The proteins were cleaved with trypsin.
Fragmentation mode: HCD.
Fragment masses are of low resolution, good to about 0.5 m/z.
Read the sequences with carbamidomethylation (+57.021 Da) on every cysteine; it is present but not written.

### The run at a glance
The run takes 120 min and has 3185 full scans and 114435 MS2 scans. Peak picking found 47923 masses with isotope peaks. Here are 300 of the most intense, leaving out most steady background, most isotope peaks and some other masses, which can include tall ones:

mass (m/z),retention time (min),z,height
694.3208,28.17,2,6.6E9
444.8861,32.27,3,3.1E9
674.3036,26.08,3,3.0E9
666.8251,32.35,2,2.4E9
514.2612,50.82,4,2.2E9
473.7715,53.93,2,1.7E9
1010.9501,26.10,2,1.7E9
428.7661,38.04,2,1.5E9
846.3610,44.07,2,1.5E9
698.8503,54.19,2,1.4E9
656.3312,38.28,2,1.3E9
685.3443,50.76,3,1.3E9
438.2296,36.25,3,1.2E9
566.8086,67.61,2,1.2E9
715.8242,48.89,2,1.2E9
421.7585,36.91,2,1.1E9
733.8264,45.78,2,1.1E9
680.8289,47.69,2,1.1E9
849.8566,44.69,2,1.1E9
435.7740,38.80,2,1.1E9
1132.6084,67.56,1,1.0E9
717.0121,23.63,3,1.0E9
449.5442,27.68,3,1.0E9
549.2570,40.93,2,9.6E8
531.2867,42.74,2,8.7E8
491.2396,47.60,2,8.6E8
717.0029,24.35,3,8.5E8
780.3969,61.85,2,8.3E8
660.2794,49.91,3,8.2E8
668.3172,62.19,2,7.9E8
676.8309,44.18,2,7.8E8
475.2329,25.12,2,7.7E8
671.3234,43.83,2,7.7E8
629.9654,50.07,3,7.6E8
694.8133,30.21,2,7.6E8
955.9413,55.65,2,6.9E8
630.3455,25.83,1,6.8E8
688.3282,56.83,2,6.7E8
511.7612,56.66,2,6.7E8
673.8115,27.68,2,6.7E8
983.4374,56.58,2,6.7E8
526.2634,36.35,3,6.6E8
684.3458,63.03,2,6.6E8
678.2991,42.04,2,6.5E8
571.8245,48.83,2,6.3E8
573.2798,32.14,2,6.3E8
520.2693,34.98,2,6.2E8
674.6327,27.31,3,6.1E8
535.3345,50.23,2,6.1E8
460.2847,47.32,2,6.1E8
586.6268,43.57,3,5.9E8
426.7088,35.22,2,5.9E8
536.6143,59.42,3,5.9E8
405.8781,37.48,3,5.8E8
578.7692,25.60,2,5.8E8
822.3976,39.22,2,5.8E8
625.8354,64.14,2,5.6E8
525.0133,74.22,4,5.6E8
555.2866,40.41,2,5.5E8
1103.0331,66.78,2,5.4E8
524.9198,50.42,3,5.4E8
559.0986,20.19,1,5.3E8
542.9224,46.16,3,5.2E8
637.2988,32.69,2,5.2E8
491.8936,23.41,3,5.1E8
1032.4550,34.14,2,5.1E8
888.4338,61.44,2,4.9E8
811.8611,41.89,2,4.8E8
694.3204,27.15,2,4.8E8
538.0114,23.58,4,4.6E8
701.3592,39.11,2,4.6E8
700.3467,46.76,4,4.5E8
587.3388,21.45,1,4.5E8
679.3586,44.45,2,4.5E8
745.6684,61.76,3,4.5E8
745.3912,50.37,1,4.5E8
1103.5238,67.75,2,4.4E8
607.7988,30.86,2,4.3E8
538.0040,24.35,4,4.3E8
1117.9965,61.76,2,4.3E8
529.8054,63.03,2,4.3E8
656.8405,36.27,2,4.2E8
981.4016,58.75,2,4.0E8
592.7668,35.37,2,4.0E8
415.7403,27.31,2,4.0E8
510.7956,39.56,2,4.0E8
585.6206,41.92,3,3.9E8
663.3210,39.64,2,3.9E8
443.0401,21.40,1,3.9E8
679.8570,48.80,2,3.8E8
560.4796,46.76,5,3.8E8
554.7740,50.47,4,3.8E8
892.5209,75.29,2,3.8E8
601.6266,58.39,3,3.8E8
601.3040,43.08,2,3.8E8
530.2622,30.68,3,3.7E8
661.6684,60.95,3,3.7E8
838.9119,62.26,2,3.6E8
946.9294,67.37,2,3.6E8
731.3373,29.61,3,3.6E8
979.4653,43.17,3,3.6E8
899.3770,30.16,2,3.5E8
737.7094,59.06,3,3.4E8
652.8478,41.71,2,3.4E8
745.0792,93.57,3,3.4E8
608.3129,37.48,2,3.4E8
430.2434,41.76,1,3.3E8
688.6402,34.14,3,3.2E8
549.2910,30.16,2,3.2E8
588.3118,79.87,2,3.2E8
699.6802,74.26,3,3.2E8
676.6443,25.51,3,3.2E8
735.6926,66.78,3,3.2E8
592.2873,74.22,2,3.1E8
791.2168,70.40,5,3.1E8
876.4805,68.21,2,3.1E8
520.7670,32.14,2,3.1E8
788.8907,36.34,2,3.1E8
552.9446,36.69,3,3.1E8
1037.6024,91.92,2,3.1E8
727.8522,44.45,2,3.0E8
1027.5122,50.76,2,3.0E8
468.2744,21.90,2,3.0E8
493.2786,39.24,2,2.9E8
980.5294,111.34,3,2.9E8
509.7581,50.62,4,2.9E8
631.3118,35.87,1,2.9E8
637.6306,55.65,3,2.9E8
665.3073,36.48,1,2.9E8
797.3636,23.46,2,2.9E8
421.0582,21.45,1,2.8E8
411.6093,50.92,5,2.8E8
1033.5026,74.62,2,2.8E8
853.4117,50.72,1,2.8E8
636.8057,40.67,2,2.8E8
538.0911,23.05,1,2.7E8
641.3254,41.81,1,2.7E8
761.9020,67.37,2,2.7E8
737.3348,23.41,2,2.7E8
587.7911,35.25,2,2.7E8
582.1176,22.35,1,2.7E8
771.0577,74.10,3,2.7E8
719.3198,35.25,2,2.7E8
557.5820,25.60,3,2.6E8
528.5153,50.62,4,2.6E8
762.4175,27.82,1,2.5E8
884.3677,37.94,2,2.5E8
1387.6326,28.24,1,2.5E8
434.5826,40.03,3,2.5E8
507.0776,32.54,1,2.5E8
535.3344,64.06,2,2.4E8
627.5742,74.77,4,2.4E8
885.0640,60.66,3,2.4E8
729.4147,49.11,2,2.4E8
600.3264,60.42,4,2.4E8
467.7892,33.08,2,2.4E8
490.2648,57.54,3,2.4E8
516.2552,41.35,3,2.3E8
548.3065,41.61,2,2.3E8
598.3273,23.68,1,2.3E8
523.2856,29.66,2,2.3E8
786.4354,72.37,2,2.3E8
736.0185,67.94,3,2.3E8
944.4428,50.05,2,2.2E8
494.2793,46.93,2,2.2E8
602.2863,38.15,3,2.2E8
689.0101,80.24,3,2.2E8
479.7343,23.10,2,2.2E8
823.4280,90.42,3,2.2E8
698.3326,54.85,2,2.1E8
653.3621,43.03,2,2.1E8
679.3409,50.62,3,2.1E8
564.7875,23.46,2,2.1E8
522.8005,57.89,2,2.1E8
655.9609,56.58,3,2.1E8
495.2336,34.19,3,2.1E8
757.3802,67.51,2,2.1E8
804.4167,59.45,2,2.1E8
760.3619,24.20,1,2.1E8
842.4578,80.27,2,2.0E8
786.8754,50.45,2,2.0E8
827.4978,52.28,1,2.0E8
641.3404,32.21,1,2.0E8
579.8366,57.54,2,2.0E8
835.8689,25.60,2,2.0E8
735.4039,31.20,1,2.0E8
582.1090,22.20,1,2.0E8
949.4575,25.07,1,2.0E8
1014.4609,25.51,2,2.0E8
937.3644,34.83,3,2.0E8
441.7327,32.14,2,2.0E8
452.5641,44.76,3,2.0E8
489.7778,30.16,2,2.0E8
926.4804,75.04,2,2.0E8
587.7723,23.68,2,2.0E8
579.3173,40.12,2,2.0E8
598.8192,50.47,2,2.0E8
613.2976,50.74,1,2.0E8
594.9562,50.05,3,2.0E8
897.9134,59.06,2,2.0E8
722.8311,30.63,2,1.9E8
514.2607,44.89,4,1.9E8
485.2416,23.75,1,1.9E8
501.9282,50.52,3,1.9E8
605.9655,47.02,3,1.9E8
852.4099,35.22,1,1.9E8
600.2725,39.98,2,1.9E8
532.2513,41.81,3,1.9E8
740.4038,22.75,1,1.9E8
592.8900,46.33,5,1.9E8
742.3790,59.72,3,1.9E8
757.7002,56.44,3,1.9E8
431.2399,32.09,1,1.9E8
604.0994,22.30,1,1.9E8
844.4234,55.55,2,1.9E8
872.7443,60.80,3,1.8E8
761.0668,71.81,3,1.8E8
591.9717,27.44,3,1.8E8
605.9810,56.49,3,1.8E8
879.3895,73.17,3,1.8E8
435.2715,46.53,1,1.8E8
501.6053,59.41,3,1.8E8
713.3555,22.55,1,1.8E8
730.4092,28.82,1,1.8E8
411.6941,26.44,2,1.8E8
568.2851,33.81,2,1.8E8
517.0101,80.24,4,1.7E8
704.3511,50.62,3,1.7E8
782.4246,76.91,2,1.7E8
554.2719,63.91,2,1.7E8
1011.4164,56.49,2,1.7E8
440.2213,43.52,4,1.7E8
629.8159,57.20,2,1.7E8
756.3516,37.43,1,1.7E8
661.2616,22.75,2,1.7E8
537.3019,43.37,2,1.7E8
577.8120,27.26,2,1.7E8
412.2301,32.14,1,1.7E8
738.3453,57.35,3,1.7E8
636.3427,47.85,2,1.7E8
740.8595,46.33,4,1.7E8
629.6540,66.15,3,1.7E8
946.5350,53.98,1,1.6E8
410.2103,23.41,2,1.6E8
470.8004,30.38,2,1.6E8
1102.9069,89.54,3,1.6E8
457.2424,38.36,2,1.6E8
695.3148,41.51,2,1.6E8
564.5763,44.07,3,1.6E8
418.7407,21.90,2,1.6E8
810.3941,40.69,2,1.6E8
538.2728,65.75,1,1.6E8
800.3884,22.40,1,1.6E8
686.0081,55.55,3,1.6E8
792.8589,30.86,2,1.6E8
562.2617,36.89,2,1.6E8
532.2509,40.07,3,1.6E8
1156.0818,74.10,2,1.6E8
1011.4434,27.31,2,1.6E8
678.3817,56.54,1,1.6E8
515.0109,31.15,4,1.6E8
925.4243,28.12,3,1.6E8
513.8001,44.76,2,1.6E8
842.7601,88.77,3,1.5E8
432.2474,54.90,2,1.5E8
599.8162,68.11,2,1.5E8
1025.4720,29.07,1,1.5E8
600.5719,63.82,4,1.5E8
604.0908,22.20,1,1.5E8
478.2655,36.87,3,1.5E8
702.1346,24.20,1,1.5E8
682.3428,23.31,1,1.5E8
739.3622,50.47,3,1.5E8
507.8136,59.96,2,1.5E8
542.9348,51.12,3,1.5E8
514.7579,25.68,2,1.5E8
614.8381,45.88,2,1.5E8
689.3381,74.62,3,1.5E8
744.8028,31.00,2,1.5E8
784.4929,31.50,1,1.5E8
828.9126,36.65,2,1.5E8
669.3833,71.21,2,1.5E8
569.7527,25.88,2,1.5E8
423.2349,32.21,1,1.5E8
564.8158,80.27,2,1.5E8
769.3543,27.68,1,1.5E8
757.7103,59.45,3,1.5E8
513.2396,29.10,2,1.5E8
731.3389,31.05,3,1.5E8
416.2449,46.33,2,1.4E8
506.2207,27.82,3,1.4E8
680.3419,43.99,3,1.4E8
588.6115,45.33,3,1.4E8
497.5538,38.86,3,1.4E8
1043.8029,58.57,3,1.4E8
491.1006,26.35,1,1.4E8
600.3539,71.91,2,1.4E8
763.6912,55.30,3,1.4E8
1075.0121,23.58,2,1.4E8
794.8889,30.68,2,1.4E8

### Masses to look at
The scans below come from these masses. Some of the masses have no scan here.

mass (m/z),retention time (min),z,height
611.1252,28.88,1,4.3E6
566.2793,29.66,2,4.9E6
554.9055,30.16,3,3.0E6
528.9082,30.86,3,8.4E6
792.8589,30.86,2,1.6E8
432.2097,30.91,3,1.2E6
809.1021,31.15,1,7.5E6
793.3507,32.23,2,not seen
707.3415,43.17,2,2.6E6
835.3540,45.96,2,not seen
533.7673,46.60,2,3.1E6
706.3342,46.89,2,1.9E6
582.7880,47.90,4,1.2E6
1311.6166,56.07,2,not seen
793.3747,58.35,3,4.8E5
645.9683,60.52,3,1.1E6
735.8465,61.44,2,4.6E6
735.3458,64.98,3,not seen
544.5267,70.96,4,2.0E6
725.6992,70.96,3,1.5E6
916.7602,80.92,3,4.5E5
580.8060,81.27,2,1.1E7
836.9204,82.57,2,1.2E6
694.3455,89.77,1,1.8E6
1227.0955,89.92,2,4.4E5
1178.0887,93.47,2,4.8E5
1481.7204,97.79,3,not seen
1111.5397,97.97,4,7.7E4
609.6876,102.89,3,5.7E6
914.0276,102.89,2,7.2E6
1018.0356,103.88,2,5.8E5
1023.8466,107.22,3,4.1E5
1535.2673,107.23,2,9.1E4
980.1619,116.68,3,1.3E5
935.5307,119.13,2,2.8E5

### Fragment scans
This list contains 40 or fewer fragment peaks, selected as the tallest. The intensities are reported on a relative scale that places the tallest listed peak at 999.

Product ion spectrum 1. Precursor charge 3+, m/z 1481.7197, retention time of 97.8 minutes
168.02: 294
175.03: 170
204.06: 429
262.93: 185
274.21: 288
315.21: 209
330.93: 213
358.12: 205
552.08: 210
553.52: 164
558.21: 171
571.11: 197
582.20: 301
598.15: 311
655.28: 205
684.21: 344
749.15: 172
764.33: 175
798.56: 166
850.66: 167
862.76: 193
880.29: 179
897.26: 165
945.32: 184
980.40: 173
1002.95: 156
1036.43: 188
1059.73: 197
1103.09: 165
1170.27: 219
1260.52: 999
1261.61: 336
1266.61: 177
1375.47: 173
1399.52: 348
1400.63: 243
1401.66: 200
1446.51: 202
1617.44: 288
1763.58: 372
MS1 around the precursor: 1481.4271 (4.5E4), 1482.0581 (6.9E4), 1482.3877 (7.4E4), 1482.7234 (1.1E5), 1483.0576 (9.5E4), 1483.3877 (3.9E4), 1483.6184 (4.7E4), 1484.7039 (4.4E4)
Interpretation: VGWLVEWHDYNPVEYTAVSVLAGPQWADPQINESNFSPK, good, 90%
Fragment annotation:
y3+ 330.93
y10++ 582.20
b6+ 684.21
b12++ 749.15
b13++ 798.56
b14++ 862.76
y11+ 1260.52
y11+ M+1 1261.61
y12+ 1375.47
b11+ 1399.52
b11+ M+1 1400.63
y13+ 1446.51

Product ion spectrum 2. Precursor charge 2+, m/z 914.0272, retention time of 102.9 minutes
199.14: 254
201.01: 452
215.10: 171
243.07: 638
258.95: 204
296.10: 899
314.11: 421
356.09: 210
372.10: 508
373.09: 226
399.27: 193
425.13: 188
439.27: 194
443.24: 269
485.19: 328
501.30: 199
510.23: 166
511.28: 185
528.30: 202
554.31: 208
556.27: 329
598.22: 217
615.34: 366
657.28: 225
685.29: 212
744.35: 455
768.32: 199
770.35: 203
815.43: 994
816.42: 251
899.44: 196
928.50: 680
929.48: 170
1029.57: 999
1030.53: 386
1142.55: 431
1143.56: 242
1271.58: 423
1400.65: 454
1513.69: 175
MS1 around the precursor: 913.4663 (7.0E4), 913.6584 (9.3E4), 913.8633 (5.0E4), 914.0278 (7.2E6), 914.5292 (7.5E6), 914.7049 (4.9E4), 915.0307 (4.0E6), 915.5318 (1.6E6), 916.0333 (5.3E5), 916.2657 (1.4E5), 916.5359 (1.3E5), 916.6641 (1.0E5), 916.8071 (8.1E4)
Interpretation: LSLLEELTLAENQLLK, firm, 99%
Fragment annotation:
b2+ 201.01
y2-NH3+ 243.07
b3-H2O+ 296.10
b3+ 314.11
y3-NH3+ 356.09
a4+ 399.27
y4+ 501.30
a5+ 528.30
b5+ 556.27
y5-NH3+ 598.22
y5+ 615.34
a6+ 657.28
b6+ 685.29
y6+ 744.35
a7+ 770.35
y7+ 815.43
y7+ M+1 816.42
b8+ 899.44
y8+ 928.50
y8+ M+1 929.48
y9+ 1029.57
y9+ M+1 1030.53
y10+ 1142.55
y10+ M+1 1143.56
y11+ 1271.58
y12+ 1400.65
y13+ 1513.69

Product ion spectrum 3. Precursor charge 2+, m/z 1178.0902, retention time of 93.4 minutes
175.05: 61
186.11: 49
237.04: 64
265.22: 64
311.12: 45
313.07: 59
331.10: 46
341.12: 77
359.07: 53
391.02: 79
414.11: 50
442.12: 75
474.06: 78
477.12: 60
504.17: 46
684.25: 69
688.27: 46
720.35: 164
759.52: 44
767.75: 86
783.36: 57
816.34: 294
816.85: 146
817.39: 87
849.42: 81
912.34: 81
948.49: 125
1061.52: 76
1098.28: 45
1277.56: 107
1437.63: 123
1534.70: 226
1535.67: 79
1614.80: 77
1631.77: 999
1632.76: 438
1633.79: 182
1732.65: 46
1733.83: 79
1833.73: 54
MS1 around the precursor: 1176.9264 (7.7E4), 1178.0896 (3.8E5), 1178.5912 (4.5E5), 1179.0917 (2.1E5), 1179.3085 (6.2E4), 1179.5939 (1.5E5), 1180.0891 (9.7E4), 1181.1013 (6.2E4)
Interpretation: YTGSLTTPPCSEIVEWIVFR, firm, 99%
Fragment annotation:
y1+ 175.05
a2+ 237.04
b2+ 265.22
b4-H2O+ 391.02
b5-H2O+ 504.17
y5+ 720.35
y12++ 767.75
y13++ 816.34
y6+ 849.42
y7+ 948.49
y8+ 1061.52
y10+ 1277.56
y11+ 1437.63
y12+ 1534.70
y12+ M+1 1535.67
y13-NH3+ 1614.80
y13+ 1631.77
y13+ M+1 1632.76
y15+ 1833.73

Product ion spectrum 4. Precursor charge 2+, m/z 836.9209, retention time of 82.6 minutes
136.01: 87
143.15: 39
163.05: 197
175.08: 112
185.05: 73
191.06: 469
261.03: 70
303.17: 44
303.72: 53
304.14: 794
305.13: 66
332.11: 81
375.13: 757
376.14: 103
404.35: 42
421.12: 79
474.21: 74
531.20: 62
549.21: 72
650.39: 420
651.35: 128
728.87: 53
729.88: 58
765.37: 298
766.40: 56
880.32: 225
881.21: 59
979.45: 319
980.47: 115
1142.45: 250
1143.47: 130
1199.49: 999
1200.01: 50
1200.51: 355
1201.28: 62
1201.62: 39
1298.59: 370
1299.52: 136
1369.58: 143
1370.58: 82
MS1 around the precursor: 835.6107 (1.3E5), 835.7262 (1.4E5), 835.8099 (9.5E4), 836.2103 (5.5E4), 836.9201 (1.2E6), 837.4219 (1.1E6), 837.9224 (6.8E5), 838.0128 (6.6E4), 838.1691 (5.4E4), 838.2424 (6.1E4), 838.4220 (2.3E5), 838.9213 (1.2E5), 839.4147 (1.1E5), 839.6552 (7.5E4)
Interpretation: FINVGYVDDTQFVR, firm, 99%
Fragment annotation:
imm(Y) 136.01
y1+ 175.08
b2+ 261.03
b3+ 375.13
b3+ M+1 376.14
y3+ 421.12
b4+ 474.21
y4+ 549.21
y5+ 650.39
y5+ M+1 651.35
y6+ 765.37
y6+ M+1 766.40
y7+ 880.32
y7+ M+1 881.21
y8+ 979.45
y8+ M+1 980.47
y9+ 1142.45
y9+ M+1 1143.47
y10+ 1199.49
y11+ 1298.59
y11+ M+1 1299.52

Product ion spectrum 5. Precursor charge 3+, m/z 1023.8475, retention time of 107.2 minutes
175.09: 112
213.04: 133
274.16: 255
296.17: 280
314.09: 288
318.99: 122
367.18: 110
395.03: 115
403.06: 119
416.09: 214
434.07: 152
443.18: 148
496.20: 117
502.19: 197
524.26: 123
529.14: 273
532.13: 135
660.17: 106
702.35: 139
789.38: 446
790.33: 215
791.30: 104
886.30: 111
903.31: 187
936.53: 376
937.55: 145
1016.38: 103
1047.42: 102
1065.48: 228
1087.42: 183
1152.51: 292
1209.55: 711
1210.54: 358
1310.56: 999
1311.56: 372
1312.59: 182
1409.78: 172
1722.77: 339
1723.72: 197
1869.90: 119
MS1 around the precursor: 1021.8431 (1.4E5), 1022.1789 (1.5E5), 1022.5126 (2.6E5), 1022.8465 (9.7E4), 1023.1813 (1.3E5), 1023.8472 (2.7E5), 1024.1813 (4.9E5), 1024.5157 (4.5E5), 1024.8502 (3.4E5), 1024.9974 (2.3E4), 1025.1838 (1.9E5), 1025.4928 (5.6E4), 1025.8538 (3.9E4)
Interpretation: CWSIIENLAIFPDTVTGSEFSSLVEVR, firm, 99%
Fragment annotation:
y1+ 175.09
y2+ 274.16
a2+ 318.99
y7++ or b6++ 395.03
y3+ 403.06
b3-H2O+ 416.09
b3+ 434.07
y4+ 502.19
b4-H2O+ 529.14
b5+ 660.17
y6+ 702.35
y7+ 789.38
y7+ M+1 790.33
b7-NH3+ 886.30
b7+ 903.31
y8+ 936.53
y8+ M+1 937.55
b8+ 1016.38
y9-H2O+ 1047.42
y9+ 1065.48
b9+ 1087.42
y10+ 1152.51
y11+ 1209.55
y11+ M+1 1210.54
y12+ 1310.56
y12+ M+1 1311.56
y13+ 1409.78
y16+ 1722.77
y16+ M+1 1723.72
y17+ 1869.90

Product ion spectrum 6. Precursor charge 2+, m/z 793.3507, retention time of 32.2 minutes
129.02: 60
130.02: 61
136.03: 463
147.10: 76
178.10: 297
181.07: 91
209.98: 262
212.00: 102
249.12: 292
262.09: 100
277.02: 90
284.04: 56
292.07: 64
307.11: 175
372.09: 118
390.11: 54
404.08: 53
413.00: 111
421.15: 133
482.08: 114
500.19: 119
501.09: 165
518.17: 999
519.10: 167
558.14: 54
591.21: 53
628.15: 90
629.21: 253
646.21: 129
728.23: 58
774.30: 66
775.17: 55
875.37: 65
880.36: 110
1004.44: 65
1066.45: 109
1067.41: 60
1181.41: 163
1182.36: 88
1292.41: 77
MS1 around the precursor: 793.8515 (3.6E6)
Interpretation: IYQN(deam)GESFQPNCK, firm, 98%
Fragment annotation:
y1-H2O+ 129.02
y1-NH3+ 130.02
imm(Y) 136.03
y1+ 147.10
a2+ 249.12
b2+ 277.02
y2+ 307.11
y3-NH3+ 404.08
y3+ 421.15
y4-H2O+ 500.19
y4-NH3+ 501.09
y4+ 518.17
y4+ M+1 519.10
y10++ 591.21
y5-H2O+ 628.15
y5-NH3+ 629.21
y5+ 646.21
y7+ 880.36
y9+ 1066.45
y9+ M+1 1067.41
y10+ 1181.41
y10+ M+1 1182.36
y11-NH3+ 1292.41

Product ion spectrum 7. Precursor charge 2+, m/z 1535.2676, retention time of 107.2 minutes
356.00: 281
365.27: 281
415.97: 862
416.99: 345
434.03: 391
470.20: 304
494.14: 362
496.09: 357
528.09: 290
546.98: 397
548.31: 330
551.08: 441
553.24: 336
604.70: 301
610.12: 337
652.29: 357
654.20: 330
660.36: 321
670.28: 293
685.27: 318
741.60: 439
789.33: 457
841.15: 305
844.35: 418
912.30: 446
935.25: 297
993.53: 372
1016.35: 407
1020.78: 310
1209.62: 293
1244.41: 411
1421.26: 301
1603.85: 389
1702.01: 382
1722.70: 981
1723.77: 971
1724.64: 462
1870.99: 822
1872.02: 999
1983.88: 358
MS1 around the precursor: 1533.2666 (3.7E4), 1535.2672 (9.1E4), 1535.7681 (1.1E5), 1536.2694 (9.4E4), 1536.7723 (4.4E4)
The same neutral mass as scan 5, in a different charge state and at about the same time. The peaks in common include that scan's b3+, b5+, b8+, y7+, y11+ and y16+.
Interpretation: CWSIIENLAIFPDTVTGSEFSSLVEVR, good, 90%
Fragment annotation:
b3-H2O+ 415.97
b3+ 434.03
b4+ 546.98
b5+ 660.36
y6-NH3+ 685.27
y7+ 789.33
y17++ 935.25
b8+ 1016.35
y11+ 1209.62
y16+ 1722.70
y16+ M+1 1723.77

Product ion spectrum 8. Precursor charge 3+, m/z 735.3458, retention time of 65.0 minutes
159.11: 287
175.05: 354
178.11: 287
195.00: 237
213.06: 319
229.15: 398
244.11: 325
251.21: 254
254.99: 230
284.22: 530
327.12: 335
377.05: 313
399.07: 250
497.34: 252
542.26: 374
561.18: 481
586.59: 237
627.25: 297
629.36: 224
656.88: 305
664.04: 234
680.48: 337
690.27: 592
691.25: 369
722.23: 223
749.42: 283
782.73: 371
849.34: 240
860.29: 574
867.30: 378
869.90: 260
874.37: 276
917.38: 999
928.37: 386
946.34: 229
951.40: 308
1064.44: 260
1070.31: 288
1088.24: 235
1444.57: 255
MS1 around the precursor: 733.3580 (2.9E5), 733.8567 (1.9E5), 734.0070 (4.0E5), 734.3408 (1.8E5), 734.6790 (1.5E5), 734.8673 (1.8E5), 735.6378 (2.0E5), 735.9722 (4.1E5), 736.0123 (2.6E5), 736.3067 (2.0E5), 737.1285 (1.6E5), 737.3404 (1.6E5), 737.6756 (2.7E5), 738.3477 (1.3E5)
Interpretation: no peptide assigned

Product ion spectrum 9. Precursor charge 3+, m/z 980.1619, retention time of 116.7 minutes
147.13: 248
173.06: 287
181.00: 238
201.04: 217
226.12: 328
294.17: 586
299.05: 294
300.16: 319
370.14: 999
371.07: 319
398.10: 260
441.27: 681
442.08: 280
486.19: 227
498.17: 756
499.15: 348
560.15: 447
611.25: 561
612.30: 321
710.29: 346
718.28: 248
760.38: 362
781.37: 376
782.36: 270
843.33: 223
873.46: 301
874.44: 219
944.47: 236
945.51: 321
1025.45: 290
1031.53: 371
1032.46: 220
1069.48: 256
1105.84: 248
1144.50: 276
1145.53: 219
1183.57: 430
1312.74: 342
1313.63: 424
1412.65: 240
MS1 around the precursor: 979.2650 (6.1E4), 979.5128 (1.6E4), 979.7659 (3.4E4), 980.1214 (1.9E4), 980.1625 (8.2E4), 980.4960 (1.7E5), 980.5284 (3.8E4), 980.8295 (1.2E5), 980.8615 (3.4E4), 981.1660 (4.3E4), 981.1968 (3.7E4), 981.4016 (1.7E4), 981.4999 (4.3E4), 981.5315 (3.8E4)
Interpretation: (carb)-TGPAASTLSDGAAAEALVESSEVAVIGFFK, speculative, 35%; alternatively anything else, fair, 65%
Fragment annotation:
y1+ 147.13
y2+ 294.17
b3+ 299.05
b4+ 370.14
b4+ M+1 371.07
y3+ 441.27
y3+ M+1 442.08
y4+ 498.17
y5+ 611.25
y6+ 710.29
y7+ 781.37
b10+ 944.47
b24-H2O++ 1105.84
y11+ 1183.57
y12+ 1312.74

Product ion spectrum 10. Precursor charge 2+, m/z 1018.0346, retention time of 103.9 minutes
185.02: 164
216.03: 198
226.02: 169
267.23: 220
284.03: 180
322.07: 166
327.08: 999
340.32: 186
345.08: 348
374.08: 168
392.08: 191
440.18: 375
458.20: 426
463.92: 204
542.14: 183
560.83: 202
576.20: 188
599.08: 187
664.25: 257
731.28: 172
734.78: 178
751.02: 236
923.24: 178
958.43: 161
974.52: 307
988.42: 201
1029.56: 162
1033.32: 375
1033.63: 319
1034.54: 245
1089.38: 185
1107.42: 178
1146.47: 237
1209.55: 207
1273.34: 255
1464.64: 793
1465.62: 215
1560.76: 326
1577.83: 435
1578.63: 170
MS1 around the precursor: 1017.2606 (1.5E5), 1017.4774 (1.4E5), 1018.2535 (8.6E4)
Interpretation: (carb)-SITIIGGGFLGSELACALGR, speculative, 35%; alternatively anything else, fair, 65%
Fragment annotation:
a2+ 216.03
b2-H2O+ 226.02
b3-H2O+ or y3-H2O+ 327.08
b3+ or y3+ 345.08
b4-H2O+ 440.18
b4+ 458.20
y5+ 576.20
y9-H2O+ 958.43
a10+ 974.52
y10+ 1033.32
y11+ 1146.47
y15+ 1464.64
y15+ M+1 1465.62
y16+ 1577.83

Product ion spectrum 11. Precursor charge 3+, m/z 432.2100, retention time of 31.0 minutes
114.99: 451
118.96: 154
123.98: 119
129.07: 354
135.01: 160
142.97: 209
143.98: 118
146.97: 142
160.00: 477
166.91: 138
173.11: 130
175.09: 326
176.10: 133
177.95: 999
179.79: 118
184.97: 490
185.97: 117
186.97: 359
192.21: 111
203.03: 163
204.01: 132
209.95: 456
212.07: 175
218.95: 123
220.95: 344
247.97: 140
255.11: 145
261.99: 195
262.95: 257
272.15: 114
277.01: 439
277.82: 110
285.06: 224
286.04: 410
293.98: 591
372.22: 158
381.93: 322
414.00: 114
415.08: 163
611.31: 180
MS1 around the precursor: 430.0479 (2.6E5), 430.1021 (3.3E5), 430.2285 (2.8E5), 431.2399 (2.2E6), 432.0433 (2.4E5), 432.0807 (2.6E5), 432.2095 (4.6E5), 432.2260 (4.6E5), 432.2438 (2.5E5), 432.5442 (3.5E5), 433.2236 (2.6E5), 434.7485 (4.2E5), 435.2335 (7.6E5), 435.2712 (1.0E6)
Interpretation: none found

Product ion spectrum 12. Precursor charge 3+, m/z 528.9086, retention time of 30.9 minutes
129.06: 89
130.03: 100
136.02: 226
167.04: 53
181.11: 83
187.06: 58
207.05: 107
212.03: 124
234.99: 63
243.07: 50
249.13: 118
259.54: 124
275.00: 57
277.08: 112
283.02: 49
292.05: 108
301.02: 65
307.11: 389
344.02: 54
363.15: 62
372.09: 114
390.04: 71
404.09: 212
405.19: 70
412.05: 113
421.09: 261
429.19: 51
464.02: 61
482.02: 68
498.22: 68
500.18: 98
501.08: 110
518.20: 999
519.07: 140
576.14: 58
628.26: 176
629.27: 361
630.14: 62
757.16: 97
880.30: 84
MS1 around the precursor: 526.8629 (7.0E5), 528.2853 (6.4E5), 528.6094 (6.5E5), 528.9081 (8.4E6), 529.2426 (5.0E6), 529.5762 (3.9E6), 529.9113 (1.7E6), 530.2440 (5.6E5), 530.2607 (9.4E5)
Against scan 6, the neutral mass is about 0.98 Da lighter. Recurring here: scan 6's b2+, y2+, y3+, y4+ and y7+.
Interpretation: IYQNGESFQPNCK, firm, 99%
Fragment annotation:
y1-H2O+ 129.06
y1-NH3+ 130.03
imm(Y) 136.02
a2+ 249.13
y4++ 259.54
b2+ 277.08
y2+ 307.11
b6-H2O++ 344.02
y3-NH3+ 404.09
b3+ 405.19
y3+ 421.09
y4-H2O+ 500.18
y4-NH3+ or b4-H2O+ 501.08
y4+ 518.20
y4+ M+1 519.07
b5+ 576.14
y5-H2O+ 628.26
y5-NH3+ 629.27
y5-NH3+ M+1 630.14
y7+ 880.30

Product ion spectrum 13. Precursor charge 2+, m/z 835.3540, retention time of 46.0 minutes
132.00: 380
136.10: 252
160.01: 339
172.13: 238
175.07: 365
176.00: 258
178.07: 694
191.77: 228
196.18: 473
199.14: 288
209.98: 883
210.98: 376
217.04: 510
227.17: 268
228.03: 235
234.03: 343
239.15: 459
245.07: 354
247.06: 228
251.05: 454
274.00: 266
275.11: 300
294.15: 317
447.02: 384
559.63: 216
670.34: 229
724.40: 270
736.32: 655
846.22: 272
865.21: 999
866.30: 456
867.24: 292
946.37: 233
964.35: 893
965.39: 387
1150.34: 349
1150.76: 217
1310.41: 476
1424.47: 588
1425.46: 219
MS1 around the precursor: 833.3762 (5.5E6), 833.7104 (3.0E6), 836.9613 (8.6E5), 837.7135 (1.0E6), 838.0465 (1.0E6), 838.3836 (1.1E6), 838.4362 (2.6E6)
Interpretation: MINCWVECETNGR picked at isotope +1, firm, 99%
Fragment annotation:
y1+ 175.07
a2+ 217.04
b2-H2O+ 227.17
b2+ 245.07
y4+ 447.02
y6+ 736.32
y7+ 865.21
y7+ M+1 866.30
y8-H2O+ 946.37
y8+ 964.35
y8+ M+1 965.39
y9+ 1150.34
y10+ 1310.41
y11+ 1424.47
y11+ M+1 1425.46

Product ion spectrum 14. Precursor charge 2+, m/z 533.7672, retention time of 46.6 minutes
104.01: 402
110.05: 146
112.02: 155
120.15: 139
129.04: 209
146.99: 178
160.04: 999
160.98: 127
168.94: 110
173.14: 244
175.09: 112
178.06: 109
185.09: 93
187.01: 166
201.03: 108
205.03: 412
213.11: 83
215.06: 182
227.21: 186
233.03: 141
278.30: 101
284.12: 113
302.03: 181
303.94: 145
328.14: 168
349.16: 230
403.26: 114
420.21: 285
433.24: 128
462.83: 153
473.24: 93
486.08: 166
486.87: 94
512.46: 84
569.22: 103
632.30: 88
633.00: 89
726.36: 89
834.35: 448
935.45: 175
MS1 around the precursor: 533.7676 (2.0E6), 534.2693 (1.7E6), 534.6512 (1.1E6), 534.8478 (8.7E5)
Interpretation: MTSDVLAAMK, firm, 99%
Fragment annotation:
y1-H2O+ 129.04
y1+ 146.99
a2+ 205.03
b2-H2O+ 215.06
b2+ 233.03
b3-H2O+ 302.03
y3+ 349.16
y4+ 420.21
y6+ 632.30
y8+ 834.35
y9+ 935.45

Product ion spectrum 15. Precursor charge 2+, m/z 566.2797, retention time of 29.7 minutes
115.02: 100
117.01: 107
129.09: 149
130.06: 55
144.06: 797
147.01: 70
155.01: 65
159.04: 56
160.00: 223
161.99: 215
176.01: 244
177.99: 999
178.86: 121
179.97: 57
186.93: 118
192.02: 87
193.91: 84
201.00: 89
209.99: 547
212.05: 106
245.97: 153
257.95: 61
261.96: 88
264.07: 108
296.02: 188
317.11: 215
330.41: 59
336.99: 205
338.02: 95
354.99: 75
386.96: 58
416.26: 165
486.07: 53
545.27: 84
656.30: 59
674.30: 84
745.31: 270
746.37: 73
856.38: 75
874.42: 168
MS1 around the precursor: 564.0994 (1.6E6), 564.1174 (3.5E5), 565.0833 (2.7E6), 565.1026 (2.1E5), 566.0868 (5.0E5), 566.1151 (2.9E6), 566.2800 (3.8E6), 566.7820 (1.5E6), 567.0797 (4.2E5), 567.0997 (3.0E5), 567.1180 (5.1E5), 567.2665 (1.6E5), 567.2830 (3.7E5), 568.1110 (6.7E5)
Interpretation: AGEEAEEVGLK, firm, 99%
Fragment annotation:
b2+ or y1-H2O+ 129.09
y1+ 147.01
b3+ 257.95
y3+ 317.11
b4+ 386.96
y4+ 416.26
y5+ 545.27
y6-H2O+ 656.30
y6+ 674.30
y7+ 745.31
y7+ M+1 746.37
y8-H2O+ 856.38
y8+ 874.42

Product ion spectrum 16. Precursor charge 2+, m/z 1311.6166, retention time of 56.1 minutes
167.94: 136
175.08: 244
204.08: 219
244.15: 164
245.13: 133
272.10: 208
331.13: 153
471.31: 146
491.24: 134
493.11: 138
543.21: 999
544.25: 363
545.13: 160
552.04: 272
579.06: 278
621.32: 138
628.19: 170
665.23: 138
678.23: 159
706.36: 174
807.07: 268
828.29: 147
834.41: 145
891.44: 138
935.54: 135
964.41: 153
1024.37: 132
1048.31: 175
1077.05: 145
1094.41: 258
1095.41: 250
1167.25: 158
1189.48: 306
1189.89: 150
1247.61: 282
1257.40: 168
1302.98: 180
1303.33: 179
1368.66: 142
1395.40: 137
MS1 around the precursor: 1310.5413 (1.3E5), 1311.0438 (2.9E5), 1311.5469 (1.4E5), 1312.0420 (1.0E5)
Interpretation: EDAHVLYSSEAFPTNFRDPEAAR, good, 90%
Fragment annotation:
y1+ 175.08
y5+ 543.21
y5+ M+1 544.25
b5+ 552.04
b6+ 665.23
b7+ 828.29
y21++ 1189.48

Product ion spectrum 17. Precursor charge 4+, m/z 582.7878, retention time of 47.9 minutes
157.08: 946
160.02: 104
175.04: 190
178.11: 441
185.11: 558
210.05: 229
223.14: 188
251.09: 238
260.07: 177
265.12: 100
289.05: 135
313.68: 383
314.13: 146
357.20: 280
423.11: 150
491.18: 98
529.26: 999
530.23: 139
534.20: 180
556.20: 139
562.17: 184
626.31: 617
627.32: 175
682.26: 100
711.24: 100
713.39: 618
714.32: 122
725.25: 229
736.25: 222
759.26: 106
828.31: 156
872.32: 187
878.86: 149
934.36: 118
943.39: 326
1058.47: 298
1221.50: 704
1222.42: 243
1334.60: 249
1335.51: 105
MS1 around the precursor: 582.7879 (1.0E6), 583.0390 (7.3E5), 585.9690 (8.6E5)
Interpretation: ALVCQATLHIYDDDSPPKER, firm, 99%
Fragment annotation:
a2+ or y1-H2O+ 157.08
y1+ 175.04
b2+ 185.11
y4++ 265.12
y5++ 313.68
y6++ 357.20
y12+++ 491.18
y4+ 529.26
y4+ M+1 530.23
y5+ 626.31
y5+ M+1 627.32
y17+++ 682.26
y6+ 713.39
y6+ M+1 714.32
y12++ 736.25
y7+ 828.31
y15++ 878.86
y16-NH3++ or y16-H2O++ 934.36
y8+ 943.39
y9+ 1058.47
y10+ 1221.50
y10+ M+1 1222.42
y11+ 1334.60
y11+ M+1 1335.51

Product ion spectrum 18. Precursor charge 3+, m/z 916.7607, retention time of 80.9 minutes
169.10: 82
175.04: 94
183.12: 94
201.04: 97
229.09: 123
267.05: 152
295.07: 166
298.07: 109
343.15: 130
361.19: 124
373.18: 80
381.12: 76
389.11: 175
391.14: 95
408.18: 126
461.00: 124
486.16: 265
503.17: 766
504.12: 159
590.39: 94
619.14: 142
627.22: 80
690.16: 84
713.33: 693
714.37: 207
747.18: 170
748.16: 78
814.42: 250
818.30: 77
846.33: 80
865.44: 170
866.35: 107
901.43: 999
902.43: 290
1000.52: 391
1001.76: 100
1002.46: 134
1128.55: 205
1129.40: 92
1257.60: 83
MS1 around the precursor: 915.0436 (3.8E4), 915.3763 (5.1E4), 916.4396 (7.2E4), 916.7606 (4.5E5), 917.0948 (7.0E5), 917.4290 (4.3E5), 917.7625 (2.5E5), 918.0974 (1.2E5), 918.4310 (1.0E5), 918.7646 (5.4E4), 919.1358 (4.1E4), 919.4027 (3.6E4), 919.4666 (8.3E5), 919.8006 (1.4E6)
Interpretation: FFLCSLYAPMCTEQVSTPIPACR, firm, 99%
Fragment annotation:
y1+ 175.04
a2+ 267.05
b2+ 295.07
y3-NH3+ 389.11
b3+ 408.18
y4-NH3+ 486.16
y4+ 503.17
y4+ M+1 504.12
a5+ 627.22
y6+ 713.33
y6+ M+1 714.37
y7+ 814.42
y8+ 901.43
y8+ M+1 902.43
y9+ 1000.52
b8+ 1002.46
y10+ 1128.55
y10+ M+1 1129.40
y11+ 1257.60

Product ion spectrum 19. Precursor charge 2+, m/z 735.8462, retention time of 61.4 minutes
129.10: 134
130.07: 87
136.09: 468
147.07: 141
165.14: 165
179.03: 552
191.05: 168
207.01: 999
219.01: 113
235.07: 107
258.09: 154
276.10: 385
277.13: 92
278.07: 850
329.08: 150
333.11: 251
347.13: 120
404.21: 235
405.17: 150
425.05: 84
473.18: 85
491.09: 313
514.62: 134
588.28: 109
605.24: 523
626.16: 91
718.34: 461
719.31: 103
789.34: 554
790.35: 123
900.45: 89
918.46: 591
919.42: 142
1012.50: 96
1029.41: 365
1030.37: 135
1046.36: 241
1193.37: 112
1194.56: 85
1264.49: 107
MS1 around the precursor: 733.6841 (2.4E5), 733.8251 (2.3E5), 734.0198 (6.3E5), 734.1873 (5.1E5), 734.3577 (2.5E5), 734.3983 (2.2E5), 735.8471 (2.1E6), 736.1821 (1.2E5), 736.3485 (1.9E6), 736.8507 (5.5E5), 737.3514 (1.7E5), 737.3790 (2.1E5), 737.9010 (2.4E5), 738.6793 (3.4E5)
Interpretation: (carb)-YAFQEALNSAGEK, good, 90%
Fragment annotation:
y1-H2O+ 129.10
imm(Y) 136.09
y1+ 147.07
a1+ 179.03
b1+ 207.01
y2-H2O+ 258.09
y2+ 276.10
b2+ 278.07
y3+ 333.11
y4+ 404.21
b3+ 425.05
y5-H2O+ 473.18
y5+ 491.09
y11-H2O++ or y6-NH3+ 588.28
y6+ 605.24
y7+ 718.34
y7+ M+1 719.31
y8+ 789.34
y8+ M+1 790.35
y9-H2O+ 900.45
y9+ 918.46
y9+ M+1 919.42
y10-NH3+ 1029.41
y10-NH3+ M+1 1030.37
y10+ 1046.36
y12+ 1264.49

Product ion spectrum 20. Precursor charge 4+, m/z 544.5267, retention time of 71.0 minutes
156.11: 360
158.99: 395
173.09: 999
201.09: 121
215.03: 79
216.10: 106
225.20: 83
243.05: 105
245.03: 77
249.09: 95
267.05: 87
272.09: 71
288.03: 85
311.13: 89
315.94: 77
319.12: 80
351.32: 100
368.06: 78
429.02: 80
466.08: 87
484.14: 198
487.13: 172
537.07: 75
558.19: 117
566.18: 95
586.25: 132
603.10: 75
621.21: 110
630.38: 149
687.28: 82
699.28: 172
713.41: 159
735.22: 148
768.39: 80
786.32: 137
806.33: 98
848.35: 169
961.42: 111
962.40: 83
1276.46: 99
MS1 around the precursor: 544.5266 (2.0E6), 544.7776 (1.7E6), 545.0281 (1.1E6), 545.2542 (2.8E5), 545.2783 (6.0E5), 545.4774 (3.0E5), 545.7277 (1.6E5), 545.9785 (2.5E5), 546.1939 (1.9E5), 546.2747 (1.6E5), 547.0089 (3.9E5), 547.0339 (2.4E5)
Interpretation: TVGGKEDVIWELLNHAQEH, firm, 99%
Fragment annotation:
y1+ 156.11
imm(W) 158.99
a2+ 173.09
b2+ 201.09
y4++ 243.05
y2-H2O+ 267.05
y5++ 311.13
y6++ 368.06
y4-H2O+ 466.08
y4+ 484.14
y5-H2O+ 603.10
y5+ 621.21
b7+ 687.28
y6+ 735.22
b8-H2O+ 768.39
b8+ 786.32
y7+ 848.35
y8+ 961.42
y8+ M+1 962.40
y10+ 1276.46

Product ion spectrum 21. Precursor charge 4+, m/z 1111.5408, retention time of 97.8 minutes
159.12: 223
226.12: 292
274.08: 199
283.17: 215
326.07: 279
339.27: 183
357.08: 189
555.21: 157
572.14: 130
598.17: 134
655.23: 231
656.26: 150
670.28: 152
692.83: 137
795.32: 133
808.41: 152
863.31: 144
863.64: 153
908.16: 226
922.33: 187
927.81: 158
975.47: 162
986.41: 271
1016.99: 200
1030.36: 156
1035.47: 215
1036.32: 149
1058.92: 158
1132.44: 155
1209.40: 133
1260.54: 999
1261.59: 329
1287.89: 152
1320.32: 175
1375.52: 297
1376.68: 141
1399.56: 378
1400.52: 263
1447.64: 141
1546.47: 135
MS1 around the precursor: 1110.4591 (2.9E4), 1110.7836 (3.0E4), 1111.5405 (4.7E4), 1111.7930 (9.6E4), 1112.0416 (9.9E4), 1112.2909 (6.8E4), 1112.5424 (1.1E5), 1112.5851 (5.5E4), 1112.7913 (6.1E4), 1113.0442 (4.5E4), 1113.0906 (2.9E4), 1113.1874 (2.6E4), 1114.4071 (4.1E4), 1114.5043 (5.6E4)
The same neutral mass as scan 1, at another charge and at about the same time. The peaks in common include scan 1's b11+, y11+ and y12+.
Interpretation: VGWLVEWHDYNPVEYTAVSVLAGPQWADPQINESNFSPK, tentative, 60%; alternatively anything else, tentative, 40%
Fragment annotation:
imm(W) 159.12
y2-H2O+ 226.12
b3-NH3+ 326.07
b5+ 555.21
y7+ 808.41
b14++ 863.31
y8+ 922.33
b17++ 1030.36
y9+ 1035.47
y9+ M+1 1036.32
y11+ 1260.54
y11+ M+1 1261.59
y12+ 1375.52
y12+ M+1 1376.68
b11+ 1399.56
b11+ M+1 1400.52

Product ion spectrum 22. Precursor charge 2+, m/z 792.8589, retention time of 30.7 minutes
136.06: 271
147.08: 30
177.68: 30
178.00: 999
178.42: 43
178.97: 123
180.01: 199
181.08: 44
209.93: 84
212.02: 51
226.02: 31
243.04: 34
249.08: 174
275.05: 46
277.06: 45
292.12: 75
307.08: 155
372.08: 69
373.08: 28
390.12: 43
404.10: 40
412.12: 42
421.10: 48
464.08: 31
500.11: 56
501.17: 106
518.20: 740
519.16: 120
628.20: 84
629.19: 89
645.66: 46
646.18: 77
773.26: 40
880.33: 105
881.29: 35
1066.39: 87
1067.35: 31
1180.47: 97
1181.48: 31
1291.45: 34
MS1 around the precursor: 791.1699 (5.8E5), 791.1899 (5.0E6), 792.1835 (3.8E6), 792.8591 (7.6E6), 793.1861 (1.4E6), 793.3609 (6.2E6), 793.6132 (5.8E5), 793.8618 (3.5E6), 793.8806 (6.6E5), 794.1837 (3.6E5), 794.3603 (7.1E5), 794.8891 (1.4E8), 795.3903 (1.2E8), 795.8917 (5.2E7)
Same neutral mass as scan 12, in a different charge state and at about the same time. Recurring here: that scan's b2+, y2+, y3+, y4+ and y7+.
Interpretation: IYQNGESFQPNCK, firm, 99%
Fragment annotation:
imm(Y) 136.06
y1+ 147.08
a2+ 249.08
b2+ 277.06
y2+ 307.08
y3-NH3+ 404.10
y3+ 421.10
y4-H2O+ 500.11
b4-H2O+ or y4-NH3+ 501.17
y4+ 518.20
b4+ 519.16
y5-H2O+ 628.20
y5-NH3+ 629.19
y5+ 646.18
y7+ 880.33
y7+ M+1 881.29
y9+ 1066.39
y10+ 1180.47
y10+ M+1 1181.48
y11-NH3+ 1291.45

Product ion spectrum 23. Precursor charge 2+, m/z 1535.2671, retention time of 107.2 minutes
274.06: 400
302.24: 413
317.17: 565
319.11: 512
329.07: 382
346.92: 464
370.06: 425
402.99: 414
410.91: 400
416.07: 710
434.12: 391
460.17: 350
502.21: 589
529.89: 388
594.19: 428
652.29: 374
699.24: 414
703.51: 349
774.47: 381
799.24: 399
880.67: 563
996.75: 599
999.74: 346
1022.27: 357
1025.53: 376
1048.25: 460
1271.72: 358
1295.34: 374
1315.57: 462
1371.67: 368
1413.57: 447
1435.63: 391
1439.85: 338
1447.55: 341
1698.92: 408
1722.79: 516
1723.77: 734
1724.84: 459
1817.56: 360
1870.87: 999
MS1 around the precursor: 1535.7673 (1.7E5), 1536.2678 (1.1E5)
The same neutral mass as scan 5, at another charge and at about the same time. Recurring here: scan 5's b3+, y2+, y3+, y4+ and y16+.
Interpretation: CWSIIENLAIFPDTVTGSEFSSLVEVR, tentative, 60%; alternatively anything else, tentative, 40%
Fragment annotation:
y2+ 274.06
a2+ 319.11
b2-H2O+ 329.07
b2+ 346.92
y3+ 402.99
b3-H2O+ 416.07
b3+ 434.12
y4+ 502.21
y16+ 1722.79

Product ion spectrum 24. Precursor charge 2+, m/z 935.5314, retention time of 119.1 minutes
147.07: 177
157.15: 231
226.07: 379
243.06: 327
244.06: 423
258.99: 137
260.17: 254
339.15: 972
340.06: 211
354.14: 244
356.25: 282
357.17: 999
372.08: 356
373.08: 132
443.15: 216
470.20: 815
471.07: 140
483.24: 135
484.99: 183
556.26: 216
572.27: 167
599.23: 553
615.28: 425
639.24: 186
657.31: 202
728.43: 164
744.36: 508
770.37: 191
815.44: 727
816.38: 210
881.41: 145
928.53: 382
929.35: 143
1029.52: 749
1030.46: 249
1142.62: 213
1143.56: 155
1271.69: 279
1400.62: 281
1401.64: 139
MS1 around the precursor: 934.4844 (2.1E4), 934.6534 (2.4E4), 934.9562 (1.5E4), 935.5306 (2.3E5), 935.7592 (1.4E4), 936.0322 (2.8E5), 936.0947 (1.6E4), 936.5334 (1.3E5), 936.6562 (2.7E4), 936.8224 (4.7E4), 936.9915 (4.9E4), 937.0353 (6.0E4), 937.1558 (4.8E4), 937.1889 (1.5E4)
Compared with scan 2, this peptide measures about 43.01 Da heavier. Recurring here: scan 2's y5+, y6+, y7+, y8+, y9+, y10+, y11+ and y12+. Moved by the same mass: that scan's b2+ to 244.06, b3+ to 357.17, b5+ to 599.23, b6+ to 728.43.
Interpretation: (carb)-LSLLEELTLAENQLLK, good, 90%
Fragment annotation:
y1+ 147.07
b1+ 157.15
b2-H2O+ 226.07
b2+ 244.06
y2+ 260.17
b3-H2O+ 339.15
y3-NH3+ 356.25
b3+ 357.17
b4+ 470.20
b4+ M+1 471.07
y4-H2O+ 483.24
y10++ 572.27
b5+ 599.23
y5+ 615.28
b6+ 728.43
y6+ 744.36
y7+ 815.44
y7+ M+1 816.38
y8+ 928.53
y8+ M+1 929.35
y9+ 1029.52
y9+ M+1 1030.46
y10+ 1142.62
y10+ M+1 1143.56
y11+ 1271.69
y12+ 1400.62
y12+ M+1 1401.64

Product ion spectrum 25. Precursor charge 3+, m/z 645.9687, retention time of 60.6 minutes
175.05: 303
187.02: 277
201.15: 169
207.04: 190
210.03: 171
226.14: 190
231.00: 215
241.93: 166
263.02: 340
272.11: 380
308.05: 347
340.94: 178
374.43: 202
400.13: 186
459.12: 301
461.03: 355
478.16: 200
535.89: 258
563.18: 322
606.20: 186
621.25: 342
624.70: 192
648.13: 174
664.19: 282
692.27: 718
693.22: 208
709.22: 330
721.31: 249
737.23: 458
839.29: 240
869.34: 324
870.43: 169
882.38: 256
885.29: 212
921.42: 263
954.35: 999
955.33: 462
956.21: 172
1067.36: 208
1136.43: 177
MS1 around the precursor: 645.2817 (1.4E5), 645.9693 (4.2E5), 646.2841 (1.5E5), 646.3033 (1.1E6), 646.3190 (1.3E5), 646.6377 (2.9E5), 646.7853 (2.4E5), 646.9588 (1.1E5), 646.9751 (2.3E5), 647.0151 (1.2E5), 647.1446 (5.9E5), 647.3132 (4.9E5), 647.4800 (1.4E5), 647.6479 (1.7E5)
Interpretation: RDAGYEFDICFTSVQK, firm, 99%
Fragment annotation:
y4++ 231.00
b2+ 272.11
b4+ 400.13
y4+ 461.03
b8++ 478.16
b5+ 563.18
a6+ 664.19
b6+ 692.27
b6+ M+1 693.22
y6+ 709.22
b7+ 839.29
y7+ 869.34
y7+ M+1 870.43
b8+ 954.35
b8+ M+1 955.33
b9+ 1067.36

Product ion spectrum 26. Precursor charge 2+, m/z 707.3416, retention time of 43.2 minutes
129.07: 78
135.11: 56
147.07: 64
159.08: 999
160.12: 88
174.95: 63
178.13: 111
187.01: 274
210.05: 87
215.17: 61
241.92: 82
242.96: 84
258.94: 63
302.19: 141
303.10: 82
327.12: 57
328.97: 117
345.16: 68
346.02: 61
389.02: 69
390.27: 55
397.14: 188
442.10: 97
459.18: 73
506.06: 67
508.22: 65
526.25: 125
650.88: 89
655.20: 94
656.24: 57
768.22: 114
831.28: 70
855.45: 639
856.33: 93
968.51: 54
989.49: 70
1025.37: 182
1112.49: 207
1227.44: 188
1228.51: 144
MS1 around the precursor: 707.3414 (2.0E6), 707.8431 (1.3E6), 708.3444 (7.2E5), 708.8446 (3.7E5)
Interpretation: SVDSGISLEESYK, firm, 99%
Fragment annotation:
y1-H2O+ 129.07
y1+ 147.07
a2+ 159.08
b2+ 187.01
b3+ 302.19
b4+ 389.02
y3+ 397.14
y4-H2O+ 508.22
y4+ 526.25
y5+ 655.20
y6+ 768.22
y7+ 855.45
y7+ M+1 856.33
y8+ 968.51
a10+ 989.49
y9+ 1025.37
y10+ 1112.49
y11+ 1227.44
y11+ M+1 1228.51

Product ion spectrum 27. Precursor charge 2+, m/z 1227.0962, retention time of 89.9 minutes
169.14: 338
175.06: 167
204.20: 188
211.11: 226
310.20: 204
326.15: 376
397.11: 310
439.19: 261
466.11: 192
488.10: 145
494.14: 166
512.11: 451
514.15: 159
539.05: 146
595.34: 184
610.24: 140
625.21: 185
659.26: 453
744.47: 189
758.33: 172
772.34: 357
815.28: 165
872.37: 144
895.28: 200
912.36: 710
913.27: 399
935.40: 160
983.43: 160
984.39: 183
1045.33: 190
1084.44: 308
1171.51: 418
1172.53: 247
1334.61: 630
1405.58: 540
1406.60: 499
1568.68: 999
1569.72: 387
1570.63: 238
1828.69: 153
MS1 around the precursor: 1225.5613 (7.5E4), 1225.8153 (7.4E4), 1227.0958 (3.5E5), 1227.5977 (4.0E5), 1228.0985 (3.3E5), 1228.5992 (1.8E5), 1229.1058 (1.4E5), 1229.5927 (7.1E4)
Interpretation: IPVEADFLYAYSTAPGYFSWR, firm, 99%
Fragment annotation:
y1+ 175.06
b2+ 211.11
b3+ 310.20
b4+ 439.19
y4+ 595.34
b6+ 625.21
a7+ 744.47
y5+ 758.33
b7+ 772.34
y6+ 815.28
y7-NH3+ 895.28
y7+ 912.36
y7+ M+1 913.27
y8+ 983.43
y9+ 1084.44
y10+ 1171.51
y10+ M+1 1172.53
y11+ 1334.61
y12+ 1405.58
y12+ M+1 1406.60
y13+ 1568.68
y13+ M+1 1569.72
y15+ 1828.69

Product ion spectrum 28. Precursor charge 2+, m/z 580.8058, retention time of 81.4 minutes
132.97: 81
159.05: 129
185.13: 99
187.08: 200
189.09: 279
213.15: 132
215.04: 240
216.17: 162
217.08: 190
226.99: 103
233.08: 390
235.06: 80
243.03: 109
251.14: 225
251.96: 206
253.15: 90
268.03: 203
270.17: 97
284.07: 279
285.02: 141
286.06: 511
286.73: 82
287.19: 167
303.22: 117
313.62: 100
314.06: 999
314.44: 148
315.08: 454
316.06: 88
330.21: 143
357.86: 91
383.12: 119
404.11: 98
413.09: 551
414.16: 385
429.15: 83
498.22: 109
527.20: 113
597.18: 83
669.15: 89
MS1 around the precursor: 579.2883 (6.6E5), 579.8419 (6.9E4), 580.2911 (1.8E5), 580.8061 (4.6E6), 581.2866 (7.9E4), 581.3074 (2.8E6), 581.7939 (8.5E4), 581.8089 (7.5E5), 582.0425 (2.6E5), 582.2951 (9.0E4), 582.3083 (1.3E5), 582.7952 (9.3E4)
Interpretation: no peptide assigned

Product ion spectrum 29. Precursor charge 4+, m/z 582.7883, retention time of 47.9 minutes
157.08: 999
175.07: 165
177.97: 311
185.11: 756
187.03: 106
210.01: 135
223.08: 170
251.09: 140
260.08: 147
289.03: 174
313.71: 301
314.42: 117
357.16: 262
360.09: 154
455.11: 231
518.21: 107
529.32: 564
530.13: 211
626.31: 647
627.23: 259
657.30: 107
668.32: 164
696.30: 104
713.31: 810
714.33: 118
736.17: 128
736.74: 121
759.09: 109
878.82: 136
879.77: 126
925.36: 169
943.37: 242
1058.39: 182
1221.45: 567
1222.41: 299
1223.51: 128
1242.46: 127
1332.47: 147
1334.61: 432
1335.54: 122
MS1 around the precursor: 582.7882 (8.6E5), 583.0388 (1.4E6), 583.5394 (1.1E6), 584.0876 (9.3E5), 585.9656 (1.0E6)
Same precursor as scan 17 and at about the same time. Shared peaks include that scan's y6+, y6++, y8+, y9+, y10+, y11+, y12++ and y15++.
Interpretation: ALVCQATLHIYDDDSPPKER, firm, 99%
Fragment annotation:
a2+ or y1-H2O+ 157.08
y1+ 175.07
b2+ 185.11
y5++ 313.71
y6++ 357.16
y4+ 529.32
y4+ M+1 530.13
y5+ 626.31
y5+ M+1 627.23
y6-NH3+ 696.30
y6+ 713.31
y6+ M+1 714.33
y12++ 736.17
y15++ 878.82
y8-H2O+ 925.36
y8+ 943.37
y9+ 1058.39
y10+ 1221.45
y10+ M+1 1222.41
y11+ 1334.61
y11+ M+1 1335.54

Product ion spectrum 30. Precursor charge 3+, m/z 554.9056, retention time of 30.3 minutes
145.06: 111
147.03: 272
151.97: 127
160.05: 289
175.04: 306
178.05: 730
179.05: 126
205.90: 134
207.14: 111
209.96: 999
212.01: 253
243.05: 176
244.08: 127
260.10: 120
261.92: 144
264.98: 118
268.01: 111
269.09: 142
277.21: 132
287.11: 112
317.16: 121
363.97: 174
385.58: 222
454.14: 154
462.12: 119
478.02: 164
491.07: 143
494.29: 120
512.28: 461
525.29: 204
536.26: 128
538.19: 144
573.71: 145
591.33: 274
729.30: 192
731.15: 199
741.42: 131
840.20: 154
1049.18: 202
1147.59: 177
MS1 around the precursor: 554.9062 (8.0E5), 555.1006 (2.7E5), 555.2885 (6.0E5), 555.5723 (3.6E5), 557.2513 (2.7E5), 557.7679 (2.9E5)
Interpretation: MANAGAVCCHLSEDK, firm, 99%
Fragment annotation:
y1+ 147.03
a2+ 175.04
y2+ 261.92
b3+ 317.16
y4+ 478.02
y5+ 591.33
y13++ 731.15
y9+ 1147.59

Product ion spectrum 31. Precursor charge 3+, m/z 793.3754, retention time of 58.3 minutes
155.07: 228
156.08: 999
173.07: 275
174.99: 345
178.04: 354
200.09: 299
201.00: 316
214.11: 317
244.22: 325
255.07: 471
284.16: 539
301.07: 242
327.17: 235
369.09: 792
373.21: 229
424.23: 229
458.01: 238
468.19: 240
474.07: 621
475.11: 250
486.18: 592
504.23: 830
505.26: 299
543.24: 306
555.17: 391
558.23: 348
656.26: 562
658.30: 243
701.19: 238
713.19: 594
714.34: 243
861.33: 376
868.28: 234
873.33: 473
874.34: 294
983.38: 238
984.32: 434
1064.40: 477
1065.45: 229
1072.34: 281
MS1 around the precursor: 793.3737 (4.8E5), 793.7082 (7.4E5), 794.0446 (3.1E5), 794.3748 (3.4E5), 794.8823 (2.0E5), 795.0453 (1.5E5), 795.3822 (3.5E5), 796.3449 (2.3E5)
Interpretation: FDKLPGFGDSIEAQCGTSVNVH, firm, 99%
Fragment annotation:
y1+ 156.08
y2+ 255.07
b5++ 301.07
y3+ 369.09
y4+ 468.19
b4-H2O+ 486.18
b4+ 504.23
b4+ M+1 505.26
y5+ 555.17
y6+ 656.26
b6+ 658.30
y13++ 701.19
y7+ 713.19
y7+ M+1 714.34
y16++ 861.33
y8+ 873.33
y8+ M+1 874.34
y9-H2O+ 983.38
b10+ 1064.40
b10+ M+1 1065.45
y10+ 1072.34

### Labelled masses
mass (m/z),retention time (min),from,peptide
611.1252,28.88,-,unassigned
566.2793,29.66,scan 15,AGEEAEEVGLK
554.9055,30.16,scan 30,MANAGAVCCHLSEDK
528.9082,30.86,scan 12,IYQNGESFQPNCK
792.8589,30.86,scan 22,IYQNGESFQPNCK
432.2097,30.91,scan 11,unassigned
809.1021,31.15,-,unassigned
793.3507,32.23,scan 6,IYQN(deam)GESFQPNCK
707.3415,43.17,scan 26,SVDSGISLEESYK
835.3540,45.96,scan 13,MINCWVECETNGR picked at isotope +1
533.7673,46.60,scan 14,MTSDVLAAMK
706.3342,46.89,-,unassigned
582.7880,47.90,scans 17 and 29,ALVCQATLHIYDDDSPPKER
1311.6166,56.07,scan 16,EDAHVLYSSEAFPTNFRDPEAAR
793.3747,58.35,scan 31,FDKLPGFGDSIEAQCGTSVNVH
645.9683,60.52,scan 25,RDAGYEFDICFTSVQK
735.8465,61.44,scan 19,(carb)-YAFQEALNSAGEK
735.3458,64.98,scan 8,unassigned
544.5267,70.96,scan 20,TVGGKEDVIWELLNHAQEH
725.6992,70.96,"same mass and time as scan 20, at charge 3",TVGGKEDVIWELLNHAQEH
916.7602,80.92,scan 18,FFLCSLYAPMCTEQVSTPIPACR
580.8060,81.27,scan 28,unassigned
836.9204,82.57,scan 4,FINVGYVDDTQFVR
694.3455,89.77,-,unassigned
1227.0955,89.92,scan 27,IPVEADFLYAYSTAPGYFSWR
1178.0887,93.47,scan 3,YTGSLTTPPCSEIVEWIVFR
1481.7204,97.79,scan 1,VGWLVEWHDYNPVEYTAVSVLAGPQWADPQINESNFSPK
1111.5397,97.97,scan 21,VGWLVEWHDYNPVEYTAVSVLAGPQWADPQINESNFSPK (uncertain)
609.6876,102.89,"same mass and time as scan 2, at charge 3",LSLLEELTLAENQLLK
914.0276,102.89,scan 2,LSLLEELTLAENQLLK
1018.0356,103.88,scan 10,(carb)-SITIIGGGFLGSELACALGR (only a guess)
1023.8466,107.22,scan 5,CWSIIENLAIFPDTVTGSEFSSLVEVR
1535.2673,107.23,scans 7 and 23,CWSIIENLAIFPDTVTGSEFSSLVEVR
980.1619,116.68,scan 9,(carb)-TGPAASTLSDGAAAEALVESSEVAVIGFFK (only a guess)
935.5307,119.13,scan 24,(carb)-LSLLEELTLAENQLLK